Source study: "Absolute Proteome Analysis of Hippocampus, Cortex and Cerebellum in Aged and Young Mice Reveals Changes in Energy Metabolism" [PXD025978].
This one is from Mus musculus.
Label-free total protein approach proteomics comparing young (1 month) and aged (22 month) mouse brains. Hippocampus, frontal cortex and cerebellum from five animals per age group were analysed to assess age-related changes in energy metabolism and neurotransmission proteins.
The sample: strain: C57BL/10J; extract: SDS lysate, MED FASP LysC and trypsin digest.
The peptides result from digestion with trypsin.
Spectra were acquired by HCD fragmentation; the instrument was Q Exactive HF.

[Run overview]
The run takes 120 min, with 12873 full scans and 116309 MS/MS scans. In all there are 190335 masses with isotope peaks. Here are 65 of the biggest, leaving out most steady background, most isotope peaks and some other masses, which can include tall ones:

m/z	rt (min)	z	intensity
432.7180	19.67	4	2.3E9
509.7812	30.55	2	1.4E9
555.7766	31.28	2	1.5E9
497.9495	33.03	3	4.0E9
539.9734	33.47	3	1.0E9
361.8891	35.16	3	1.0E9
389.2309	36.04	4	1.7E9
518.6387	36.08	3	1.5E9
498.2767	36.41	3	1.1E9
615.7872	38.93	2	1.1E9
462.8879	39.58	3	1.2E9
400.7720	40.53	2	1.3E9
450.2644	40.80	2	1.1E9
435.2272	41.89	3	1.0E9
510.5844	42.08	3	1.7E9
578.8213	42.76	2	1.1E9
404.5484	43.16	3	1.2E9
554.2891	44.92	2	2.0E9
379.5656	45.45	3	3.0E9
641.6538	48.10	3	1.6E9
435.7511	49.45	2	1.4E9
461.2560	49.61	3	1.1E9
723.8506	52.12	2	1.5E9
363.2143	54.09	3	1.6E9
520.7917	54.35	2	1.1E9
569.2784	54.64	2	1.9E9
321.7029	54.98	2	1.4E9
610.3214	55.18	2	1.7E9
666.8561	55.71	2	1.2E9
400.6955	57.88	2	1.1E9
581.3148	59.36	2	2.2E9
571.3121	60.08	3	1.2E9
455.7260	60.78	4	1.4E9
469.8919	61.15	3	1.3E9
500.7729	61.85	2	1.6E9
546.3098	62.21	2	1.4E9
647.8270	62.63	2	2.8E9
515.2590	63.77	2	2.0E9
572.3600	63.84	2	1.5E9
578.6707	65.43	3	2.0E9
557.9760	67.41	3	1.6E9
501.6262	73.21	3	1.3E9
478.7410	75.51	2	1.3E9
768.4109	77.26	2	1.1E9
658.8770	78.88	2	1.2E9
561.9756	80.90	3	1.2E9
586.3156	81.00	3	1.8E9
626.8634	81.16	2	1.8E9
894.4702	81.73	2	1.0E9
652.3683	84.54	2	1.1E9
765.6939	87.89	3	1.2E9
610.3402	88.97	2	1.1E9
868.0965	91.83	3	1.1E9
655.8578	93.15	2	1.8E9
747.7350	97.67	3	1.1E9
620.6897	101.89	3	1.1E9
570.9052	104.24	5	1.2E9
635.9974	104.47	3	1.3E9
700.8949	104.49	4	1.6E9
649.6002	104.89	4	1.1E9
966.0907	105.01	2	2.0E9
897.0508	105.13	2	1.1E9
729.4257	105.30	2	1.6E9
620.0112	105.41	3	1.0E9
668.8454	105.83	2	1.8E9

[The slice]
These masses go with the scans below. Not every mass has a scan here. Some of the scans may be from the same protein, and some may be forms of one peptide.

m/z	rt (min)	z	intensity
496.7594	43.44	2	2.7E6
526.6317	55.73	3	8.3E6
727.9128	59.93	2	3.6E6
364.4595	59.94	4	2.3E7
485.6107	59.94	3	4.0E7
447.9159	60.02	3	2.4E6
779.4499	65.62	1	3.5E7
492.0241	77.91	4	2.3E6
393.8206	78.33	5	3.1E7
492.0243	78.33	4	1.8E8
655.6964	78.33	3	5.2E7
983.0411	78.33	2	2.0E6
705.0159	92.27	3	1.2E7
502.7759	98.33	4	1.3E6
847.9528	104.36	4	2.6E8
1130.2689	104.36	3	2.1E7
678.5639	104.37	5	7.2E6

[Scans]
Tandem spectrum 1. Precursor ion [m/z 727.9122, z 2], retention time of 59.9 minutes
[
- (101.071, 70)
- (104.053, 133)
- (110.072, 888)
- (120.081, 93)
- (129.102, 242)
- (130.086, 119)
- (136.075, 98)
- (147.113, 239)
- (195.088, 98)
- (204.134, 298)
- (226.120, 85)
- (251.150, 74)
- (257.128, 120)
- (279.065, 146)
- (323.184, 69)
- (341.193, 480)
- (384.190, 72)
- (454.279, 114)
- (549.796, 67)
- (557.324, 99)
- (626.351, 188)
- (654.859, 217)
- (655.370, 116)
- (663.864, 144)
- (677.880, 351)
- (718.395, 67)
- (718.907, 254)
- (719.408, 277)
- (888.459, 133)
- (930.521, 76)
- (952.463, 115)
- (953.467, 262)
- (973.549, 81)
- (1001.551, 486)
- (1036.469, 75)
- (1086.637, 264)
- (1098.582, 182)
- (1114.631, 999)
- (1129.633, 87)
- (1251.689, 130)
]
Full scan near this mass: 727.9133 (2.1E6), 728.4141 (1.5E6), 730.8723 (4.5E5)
Annotation: 1114.631 -> b10; 110.072 -> imm H; 1001.551 -> b9; 341.193 -> y3; 204.134 -> y2; 719.408 -> precursor-NH3++; 1086.637 -> a10; 718.907 -> precursor-H2O++; 129.102 -> y1-H2O; 147.113 -> y1; 654.859 -> b12++; 626.351 -> b11++; 888.459 -> b8; 1251.689 -> b11; 130.086 -> y1-NH3; 454.279 -> y4; 195.088 -> int(HG); 973.549 -> a9; 251.150 -> int(LH); 323.184 -> y3-H2O
Proposed peptides:
1. ILDRCSSILLHGK | very high, 99%

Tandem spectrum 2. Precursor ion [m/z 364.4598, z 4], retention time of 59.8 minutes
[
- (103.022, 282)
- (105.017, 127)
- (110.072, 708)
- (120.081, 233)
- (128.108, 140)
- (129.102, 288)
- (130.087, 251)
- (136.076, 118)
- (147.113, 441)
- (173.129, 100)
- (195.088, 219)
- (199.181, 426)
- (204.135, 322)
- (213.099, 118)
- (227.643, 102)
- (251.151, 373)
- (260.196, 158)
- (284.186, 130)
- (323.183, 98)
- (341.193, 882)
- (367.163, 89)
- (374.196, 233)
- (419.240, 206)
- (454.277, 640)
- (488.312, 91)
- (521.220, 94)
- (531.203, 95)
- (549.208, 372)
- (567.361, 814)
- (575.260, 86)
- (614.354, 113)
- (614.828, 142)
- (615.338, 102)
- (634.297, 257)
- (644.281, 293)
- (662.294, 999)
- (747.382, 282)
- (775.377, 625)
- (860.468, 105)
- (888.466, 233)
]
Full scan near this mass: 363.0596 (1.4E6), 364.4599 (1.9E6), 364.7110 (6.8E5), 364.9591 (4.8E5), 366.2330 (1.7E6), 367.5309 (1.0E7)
The same neutral mass as scan 1, in a different charge state and at about the same time. Shared peaks include scan 1's b8, y1, y2, y3 and y4.
Annotation: 341.193 -> y3; 567.361 -> y5; 110.072 -> imm H; 454.277 -> y4; 775.377 -> b7; 147.113 -> y1; 199.181 -> a2; 251.151 -> int(LH); 204.135 -> y2; 129.102 -> y1-H2O; 747.382 -> a7; 130.087 -> y1-NH3; 888.466 -> b8; 195.088 -> int(HG); 614.828 -> y11++; 284.186 -> y5++; 860.468 -> a8; 227.643 -> y4++; 323.183 -> y3-H2O
Proposed peptides:
1. ILDRCSSILLHGK | very high, 99%

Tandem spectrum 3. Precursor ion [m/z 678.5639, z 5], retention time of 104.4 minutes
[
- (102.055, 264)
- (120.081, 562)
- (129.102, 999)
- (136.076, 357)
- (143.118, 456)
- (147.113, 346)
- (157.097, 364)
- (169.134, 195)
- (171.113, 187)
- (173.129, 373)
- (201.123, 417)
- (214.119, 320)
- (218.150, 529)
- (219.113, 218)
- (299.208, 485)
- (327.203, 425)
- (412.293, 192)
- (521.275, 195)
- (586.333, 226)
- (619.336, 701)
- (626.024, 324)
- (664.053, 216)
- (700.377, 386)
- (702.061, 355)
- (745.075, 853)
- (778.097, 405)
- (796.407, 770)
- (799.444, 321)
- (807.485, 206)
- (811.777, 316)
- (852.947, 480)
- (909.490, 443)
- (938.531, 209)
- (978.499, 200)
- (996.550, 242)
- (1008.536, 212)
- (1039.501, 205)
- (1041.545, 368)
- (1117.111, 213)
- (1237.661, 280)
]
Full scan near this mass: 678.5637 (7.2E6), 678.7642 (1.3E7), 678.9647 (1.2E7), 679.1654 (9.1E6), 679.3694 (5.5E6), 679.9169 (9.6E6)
Annotation: 129.102 -> a2; 745.075 -> y20+++; 619.336 -> y11++; 218.150 -> y2; 299.208 -> a4; 143.118 -> int(GI-CO); 909.490 -> y8-H2O; 327.203 -> b4; 201.123 -> y2-NH3; 778.097 -> y21+++; 700.377 -> y6; 1041.545 -> y9; 157.097 -> b2; 702.061 -> y19+++; 147.113 -> y1; 626.024 -> y17+++; 799.444 -> y7; 214.119 -> b3; 811.777 -> y22+++; 1237.661 -> y11; 102.055 -> imm E; 586.333 -> y5; 1117.111 -> y20++; 938.531 -> y17++; 1039.501 -> b11-H2O; 521.275 -> y9++; 171.113 -> int(GI)
Proposed peptides:
1. GVGIISEGNETVEDIAARLNIPVNQVNPRDAK | high, 90%

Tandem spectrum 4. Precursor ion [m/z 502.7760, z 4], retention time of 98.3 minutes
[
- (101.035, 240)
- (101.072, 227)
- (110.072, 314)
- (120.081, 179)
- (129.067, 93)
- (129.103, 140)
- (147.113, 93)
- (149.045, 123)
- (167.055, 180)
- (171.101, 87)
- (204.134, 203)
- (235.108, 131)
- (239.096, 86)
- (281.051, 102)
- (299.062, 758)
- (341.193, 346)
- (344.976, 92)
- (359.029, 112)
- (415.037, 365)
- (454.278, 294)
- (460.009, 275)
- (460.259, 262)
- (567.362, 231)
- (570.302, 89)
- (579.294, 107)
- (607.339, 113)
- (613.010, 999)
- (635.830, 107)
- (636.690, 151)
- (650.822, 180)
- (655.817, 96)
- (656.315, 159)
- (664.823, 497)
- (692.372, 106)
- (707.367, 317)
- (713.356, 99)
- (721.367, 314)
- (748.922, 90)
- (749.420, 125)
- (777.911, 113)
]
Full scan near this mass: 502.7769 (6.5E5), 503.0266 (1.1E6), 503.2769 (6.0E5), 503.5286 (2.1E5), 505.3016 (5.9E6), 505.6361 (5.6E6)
Annotation: none made
Proposed peptides: unassigned

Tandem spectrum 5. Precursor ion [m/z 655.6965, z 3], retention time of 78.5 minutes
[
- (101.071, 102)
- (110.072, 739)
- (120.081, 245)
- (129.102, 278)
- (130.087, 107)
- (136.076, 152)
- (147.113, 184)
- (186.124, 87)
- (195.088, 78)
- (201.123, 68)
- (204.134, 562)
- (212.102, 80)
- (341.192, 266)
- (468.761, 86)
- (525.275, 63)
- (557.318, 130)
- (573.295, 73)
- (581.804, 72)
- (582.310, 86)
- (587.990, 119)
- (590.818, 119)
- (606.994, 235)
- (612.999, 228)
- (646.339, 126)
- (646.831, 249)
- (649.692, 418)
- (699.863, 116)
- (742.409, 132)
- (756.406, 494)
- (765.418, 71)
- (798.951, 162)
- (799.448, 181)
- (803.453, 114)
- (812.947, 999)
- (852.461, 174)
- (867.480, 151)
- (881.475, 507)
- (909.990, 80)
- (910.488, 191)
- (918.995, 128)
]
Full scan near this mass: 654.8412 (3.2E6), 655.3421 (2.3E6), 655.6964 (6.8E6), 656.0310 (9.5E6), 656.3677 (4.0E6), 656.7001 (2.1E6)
Relative to scan 2, the neutral mass is about 510.26 Da heavier. Recurring here: scan 2's y1, y2 and y3.
Annotation: 812.947 -> b15++; 110.072 -> imm H; 204.134 -> y2; 881.475 -> b16++; 756.406 -> b14++; 649.692 -> precursor-H2O+++; 129.102 -> y1-H2O; 341.192 -> y3; 910.488 -> y16-NH3++; 147.113 -> y1; 852.461 -> b8; 557.318 -> y10++; 699.863 -> b13++; 130.087 -> y1-NH3; 101.071 -> a2; 186.124 -> y2-H2O; 909.990 -> b17++; 195.088 -> int(HG); 201.123 -> int(SI)
Proposed peptides:
1. GAPERILDRCSSILLHGK | high, 90%

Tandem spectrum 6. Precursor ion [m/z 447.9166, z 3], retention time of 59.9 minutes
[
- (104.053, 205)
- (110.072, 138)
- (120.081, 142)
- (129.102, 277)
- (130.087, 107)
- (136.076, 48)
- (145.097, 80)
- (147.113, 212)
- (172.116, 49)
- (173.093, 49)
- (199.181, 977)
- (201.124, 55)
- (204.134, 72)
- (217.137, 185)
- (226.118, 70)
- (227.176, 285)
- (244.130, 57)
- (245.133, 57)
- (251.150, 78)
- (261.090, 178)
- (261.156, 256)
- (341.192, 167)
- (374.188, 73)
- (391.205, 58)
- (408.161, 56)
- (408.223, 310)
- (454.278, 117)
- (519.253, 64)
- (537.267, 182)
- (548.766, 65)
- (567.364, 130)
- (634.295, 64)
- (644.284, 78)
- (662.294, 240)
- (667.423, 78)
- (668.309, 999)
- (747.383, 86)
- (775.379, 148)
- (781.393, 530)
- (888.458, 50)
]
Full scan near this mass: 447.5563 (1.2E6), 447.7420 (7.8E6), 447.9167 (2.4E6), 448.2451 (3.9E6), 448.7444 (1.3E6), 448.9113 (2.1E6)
Relative to scan 1, this peptide measures about 113.08 Da lighter. The peaks in common include scan 1's y1, y2, y3 and y4. Shifted by that mass: scan 1's b8 to 775.379 (b7 here), b9 to 888.458 (b8 here).
Annotation: 129.102 -> y1-H2O; 662.294 -> b6; 147.113 -> y1; 341.192 -> y3; 775.379 -> b7; 110.072 -> imm H; 567.364 -> y5; 454.278 -> y4; 130.087 -> y1-NH3; 747.383 -> a7; 644.284 -> b6-H2O; 204.134 -> y2; 634.295 -> a6; 201.124 -> a2; 888.458 -> b8
Proposed peptides:
1. LDRCSSILLHGK | very high, 99%

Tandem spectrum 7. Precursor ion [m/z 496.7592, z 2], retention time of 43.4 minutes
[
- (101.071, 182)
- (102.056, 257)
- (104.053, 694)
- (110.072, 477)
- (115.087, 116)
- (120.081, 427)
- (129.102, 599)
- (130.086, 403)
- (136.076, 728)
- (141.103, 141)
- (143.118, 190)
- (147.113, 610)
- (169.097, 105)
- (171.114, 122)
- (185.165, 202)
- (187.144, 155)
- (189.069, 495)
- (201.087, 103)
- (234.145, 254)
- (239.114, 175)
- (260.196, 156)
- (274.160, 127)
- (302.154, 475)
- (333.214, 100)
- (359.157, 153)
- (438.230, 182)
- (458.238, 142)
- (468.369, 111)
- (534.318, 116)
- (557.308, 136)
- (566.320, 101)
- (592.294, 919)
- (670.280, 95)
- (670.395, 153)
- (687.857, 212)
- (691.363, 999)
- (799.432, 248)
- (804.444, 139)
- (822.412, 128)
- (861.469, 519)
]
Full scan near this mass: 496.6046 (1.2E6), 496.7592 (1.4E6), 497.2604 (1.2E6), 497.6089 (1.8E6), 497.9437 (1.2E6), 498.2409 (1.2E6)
Annotation: 691.363 -> y7; 592.294 -> y6; 104.053 -> imm M; 147.113 -> y1; 129.102 -> y1-H2O; 861.469 -> y9; 189.069 -> b2; 302.154 -> b3; 130.086 -> y1-NH3; 234.145 -> y2; 143.118 -> int(GI-CO); 359.157 -> int(VGSD); 804.444 -> y8; 274.160 -> a3; 171.114 -> int(GI); 333.214 -> y3
Proposed peptides:
1. MGIVGSDVSK | very high, 99%

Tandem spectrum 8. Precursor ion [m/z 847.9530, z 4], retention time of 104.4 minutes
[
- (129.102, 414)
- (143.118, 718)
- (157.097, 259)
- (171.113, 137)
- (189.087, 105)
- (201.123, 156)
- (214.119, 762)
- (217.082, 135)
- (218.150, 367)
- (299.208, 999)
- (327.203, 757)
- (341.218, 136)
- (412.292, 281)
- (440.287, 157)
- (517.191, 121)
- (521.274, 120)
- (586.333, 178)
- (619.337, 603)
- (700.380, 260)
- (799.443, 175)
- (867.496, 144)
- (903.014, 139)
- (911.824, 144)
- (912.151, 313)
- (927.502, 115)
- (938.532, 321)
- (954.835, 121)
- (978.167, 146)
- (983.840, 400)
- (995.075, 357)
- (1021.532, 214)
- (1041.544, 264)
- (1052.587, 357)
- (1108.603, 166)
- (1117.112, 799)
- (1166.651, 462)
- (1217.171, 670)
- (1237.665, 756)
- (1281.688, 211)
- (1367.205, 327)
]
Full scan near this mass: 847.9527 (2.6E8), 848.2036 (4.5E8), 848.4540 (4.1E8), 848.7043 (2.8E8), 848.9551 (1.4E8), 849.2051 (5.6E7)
Same neutral mass as scan 3, at another charge and at about the same time. The peaks in common include scan 3's y6, y7, y9, y9++, y11, y11++, y17++ and y20++.
Annotation: 299.208 -> a4; 1117.112 -> y20++; 214.119 -> b3; 327.203 -> b4; 1237.665 -> y11; 143.118 -> int(GI-CO); 1217.171 -> y22++; 619.337 -> y11++; 1166.651 -> y21++; 129.102 -> a2; 983.840 -> y27+++; 218.150 -> y2; 1052.587 -> y19++; 995.075 -> y18++; 1367.205 -> y25++; 938.532 -> y17++; 912.151 -> y25+++ iso1; 412.292 -> a5; 1041.544 -> y9; 700.380 -> y6; 157.097 -> b2; 1021.532 -> y28+++; 1281.688 -> y23++; 586.333 -> y5; 799.443 -> y7; 1108.603 -> y20-NH3++; 440.287 -> b5; 201.123 -> y2-NH3; 911.824 -> y25+++; 867.496 -> y15++; 903.014 -> y16++; 171.113 -> int(GI); 341.218 -> int(LNI); 217.082 -> int(SE); 954.835 -> y26+++; 521.274 -> y9++; 927.502 -> y8; 189.087 -> int(SE-CO)
Proposed peptides:
1. GVGIISEGNETVEDIAARLNIPVNQVNPRDAK | very high, 99%

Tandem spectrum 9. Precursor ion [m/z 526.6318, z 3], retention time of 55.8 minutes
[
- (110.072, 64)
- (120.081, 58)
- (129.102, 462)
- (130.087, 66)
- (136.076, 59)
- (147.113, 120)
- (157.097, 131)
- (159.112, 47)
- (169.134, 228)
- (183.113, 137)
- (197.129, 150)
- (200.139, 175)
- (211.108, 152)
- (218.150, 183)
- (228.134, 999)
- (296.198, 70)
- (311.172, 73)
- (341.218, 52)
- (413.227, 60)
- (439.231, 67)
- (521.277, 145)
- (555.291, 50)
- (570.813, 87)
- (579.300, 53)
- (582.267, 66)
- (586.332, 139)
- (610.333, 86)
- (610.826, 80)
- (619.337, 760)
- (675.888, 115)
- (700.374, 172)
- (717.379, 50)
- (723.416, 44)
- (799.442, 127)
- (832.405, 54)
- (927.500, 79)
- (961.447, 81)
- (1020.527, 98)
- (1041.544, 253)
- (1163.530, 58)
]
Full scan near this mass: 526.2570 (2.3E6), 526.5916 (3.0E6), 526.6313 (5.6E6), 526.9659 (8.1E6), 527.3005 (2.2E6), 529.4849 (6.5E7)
Compared with scan 8, this peptide measures about 1810.91 Da lighter. Recurring here: that scan's y2, y5, y6, y7, y8, y9, y9++ and y11++.
Annotation: 228.134 -> b2; 619.337 -> y11++; 129.102 -> y1-H2O; 1041.544 -> y9; 169.134 -> int(PV-CO); 218.150 -> y2; 200.139 -> a2; 700.374 -> y6; 211.108 -> b2-NH3; 197.129 -> int(PV); 521.277 -> y9++; 586.332 -> y5; 799.442 -> y7; 147.113 -> y1; 570.813 -> y10++; 610.333 -> y11-H2O++; 610.826 -> y11-NH3++; 927.500 -> y8; 311.172 -> int(PVN); 439.231 -> int(PVNQ); 130.087 -> y1-NH3; 413.227 -> y11+++; 341.218 -> b3
Proposed peptides:
1. LNIPVNQVNPRDAK | very high, 99%
Another precursor seems to contribute: GVASVCVEDWNNRK/3 at m/z 526.26, with 157.097 -> b2; 717.379 -> y5; 832.405 -> y6; 961.447 -> y7; 1163.530 -> y9

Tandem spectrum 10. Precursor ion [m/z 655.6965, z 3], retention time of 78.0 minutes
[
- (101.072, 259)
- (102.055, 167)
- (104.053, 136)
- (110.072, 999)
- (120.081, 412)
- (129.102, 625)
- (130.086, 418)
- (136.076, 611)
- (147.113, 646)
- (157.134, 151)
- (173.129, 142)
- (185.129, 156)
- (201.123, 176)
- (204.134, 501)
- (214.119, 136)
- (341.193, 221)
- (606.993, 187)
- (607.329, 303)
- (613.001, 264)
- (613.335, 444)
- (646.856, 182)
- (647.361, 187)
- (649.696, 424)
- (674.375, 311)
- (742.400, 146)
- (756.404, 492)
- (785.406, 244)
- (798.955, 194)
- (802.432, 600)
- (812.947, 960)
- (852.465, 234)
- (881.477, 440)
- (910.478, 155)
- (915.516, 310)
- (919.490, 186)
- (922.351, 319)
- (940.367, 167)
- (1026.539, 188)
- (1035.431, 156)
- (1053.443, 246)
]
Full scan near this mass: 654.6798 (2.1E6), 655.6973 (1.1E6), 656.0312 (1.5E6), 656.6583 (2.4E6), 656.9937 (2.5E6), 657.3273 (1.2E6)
Same precursor as scan 5. Recurring here: that scan's b8, b14++, b15++, b16++, y1, y2 and y3.
Annotation: 110.072 -> imm H; 812.947 -> b15++; 147.113 -> y1; 129.102 -> y1-H2O; 204.134 -> y2; 756.404 -> b14++; 881.477 -> b16++; 649.696 -> precursor-H2O+++; 130.086 -> y1-NH3; 101.072 -> a2; 852.465 -> b8; 341.193 -> y3; 201.123 -> int(SI); 102.055 -> imm E; 173.129 -> int(SI-CO)
Proposed peptides:
1. GAPERILDRCSSILLHGK | high, 90%

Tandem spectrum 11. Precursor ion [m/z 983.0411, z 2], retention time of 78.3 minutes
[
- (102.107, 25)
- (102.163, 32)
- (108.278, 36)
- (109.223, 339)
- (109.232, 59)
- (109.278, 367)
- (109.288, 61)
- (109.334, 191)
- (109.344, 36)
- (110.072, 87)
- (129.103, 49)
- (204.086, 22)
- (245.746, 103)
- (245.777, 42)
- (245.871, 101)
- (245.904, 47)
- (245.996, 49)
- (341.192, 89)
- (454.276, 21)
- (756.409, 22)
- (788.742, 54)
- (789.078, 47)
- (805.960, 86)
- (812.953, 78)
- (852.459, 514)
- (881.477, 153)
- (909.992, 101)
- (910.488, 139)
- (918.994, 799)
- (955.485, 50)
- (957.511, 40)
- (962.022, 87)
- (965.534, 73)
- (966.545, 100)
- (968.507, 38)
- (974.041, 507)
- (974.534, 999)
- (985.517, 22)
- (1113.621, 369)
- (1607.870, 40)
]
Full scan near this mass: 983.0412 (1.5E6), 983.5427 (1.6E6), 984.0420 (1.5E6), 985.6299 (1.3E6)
Same neutral mass as scan 5, in a different charge state and at about the same time. Recurring here: that scan's b8, b14++, b15++, b16++, b17++ and y3.
Annotation: 974.534 -> precursor-NH3++; 918.994 -> y16++; 852.459 -> b8; 974.041 -> precursor-H2O++; 1113.621 -> y10; 881.477 -> b16++; 910.488 -> y16-NH3++; 909.992 -> b17++; 341.192 -> y3; 110.072 -> imm H; 805.960 -> y14++; 812.953 -> b15++; 129.103 -> y1-H2O; 957.511 -> y9; 1607.870 -> b15-NH3; 756.409 -> b14++; 454.276 -> y4
Proposed peptides:
1. GAPERILDRCSSILLHGK | high, 90%

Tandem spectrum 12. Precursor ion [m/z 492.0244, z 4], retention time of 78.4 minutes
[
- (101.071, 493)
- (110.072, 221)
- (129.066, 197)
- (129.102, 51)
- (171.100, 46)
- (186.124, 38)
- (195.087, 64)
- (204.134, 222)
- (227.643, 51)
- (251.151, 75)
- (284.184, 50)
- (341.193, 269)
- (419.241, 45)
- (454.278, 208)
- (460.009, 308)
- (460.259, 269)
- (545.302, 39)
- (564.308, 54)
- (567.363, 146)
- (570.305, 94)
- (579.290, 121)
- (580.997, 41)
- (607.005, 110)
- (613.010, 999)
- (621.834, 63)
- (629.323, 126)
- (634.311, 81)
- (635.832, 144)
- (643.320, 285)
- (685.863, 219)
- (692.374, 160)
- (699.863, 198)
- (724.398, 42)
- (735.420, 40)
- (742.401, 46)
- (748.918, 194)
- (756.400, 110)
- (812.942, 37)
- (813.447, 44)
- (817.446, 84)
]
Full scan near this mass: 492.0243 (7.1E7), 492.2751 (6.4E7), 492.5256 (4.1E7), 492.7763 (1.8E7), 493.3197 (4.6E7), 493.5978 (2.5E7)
Same neutral mass as scan 5, at another charge and at about the same time. Recurring here: that scan's b13++, b14++, b15++, y2 and y3.
Annotation: 613.010 -> y16+++; 101.071 -> a2; 460.009 -> y16++++; 643.320 -> b12++; 341.193 -> y3; 460.259 -> y16++++ iso1; 204.134 -> y2; 110.072 -> imm H; 454.278 -> y4; 699.863 -> b13++; 129.066 -> b2; 567.363 -> y5; 756.400 -> b14++; 634.311 -> b12-H2O++; 251.151 -> int(LH); 195.087 -> int(HG); 227.643 -> y4++; 129.102 -> y1-H2O; 284.184 -> y5++; 171.100 -> y3++; 419.241 -> y8-NH3++; 813.447 -> b15++ iso1; 724.398 -> int(PERILD); 186.124 -> y2-H2O; 812.942 -> b15++
Proposed peptides:
1. GAPERILDRCSSILLHGK | high, 90%

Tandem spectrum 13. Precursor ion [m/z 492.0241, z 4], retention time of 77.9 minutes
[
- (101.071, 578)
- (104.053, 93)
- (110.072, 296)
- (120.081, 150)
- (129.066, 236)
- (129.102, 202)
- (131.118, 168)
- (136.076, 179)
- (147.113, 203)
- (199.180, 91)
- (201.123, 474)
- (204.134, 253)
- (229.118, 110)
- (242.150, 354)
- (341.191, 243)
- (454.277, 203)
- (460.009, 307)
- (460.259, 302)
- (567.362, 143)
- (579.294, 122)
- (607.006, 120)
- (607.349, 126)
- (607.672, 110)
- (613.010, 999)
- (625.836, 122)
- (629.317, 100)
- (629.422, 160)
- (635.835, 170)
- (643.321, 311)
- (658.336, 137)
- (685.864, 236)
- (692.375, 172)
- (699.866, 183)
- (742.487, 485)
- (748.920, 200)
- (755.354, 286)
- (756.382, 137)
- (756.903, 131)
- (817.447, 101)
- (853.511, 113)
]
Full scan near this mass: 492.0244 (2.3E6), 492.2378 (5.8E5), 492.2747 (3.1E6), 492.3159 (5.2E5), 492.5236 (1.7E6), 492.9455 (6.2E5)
The same neutral mass as scan 5, at another charge. Recurring here: that scan's b13++, y1, y2 and y3.
Annotation: 613.010 -> y16+++; 101.071 -> a2; 201.123 -> int(SI); 643.321 -> b12++; 460.009 -> y16++++; 460.259 -> y16++++ iso1; 110.072 -> imm H; 204.134 -> y2; 341.191 -> y3; 129.066 -> b2; 147.113 -> y1; 454.277 -> y4; 129.102 -> y1-H2O; 699.866 -> b13++; 567.362 -> y5; 229.118 -> int(LD)
Proposed peptides:
1. GAPERILDRCSSILLHGK | high, 90%

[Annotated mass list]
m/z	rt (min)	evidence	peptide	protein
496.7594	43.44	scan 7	MGIVGSDVSK	Atp1a1
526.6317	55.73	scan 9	LNIPVNQVNPRDAK	Atp1a1
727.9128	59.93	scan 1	ILDRCSSILLHGK	Atp1a1
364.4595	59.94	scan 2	ILDRCSSILLHGK	Atp1a1
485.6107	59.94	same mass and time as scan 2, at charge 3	ILDRCSSILLHGK	Atp1a1
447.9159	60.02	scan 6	LDRCSSILLHGK	Atp1a1
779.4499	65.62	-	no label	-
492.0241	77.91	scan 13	GAPERILDRCSSILLHGK	Atp1a1
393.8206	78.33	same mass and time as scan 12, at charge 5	GAPERILDRCSSILLHGK	Atp1a1
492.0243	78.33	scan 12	GAPERILDRCSSILLHGK	Atp1a1
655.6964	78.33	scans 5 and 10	GAPERILDRCSSILLHGK	Atp1a1
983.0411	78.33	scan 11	GAPERILDRCSSILLHGK	Atp1a1
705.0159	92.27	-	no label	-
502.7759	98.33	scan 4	no label	-
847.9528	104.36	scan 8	GVGIISEGNETVEDIAARLNIPVNQVNPRDAK	Atp1a1
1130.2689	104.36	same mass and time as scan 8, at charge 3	GVGIISEGNETVEDIAARLNIPVNQVNPRDAK	Atp1a1
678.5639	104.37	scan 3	GVGIISEGNETVEDIAARLNIPVNQVNPRDAK	Atp1a1

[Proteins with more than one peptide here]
- Scans 1, 2, 3, 5, 6, 7, 8, 9, 10, 11, 12 and 13: 6 peptides of Sodium/potassium-transporting ATPase subunit alpha-1 (Atp1a1, Q8VDN2). These scans cover residues 509-526, 630-661 and 734-743 of its 1023 residues.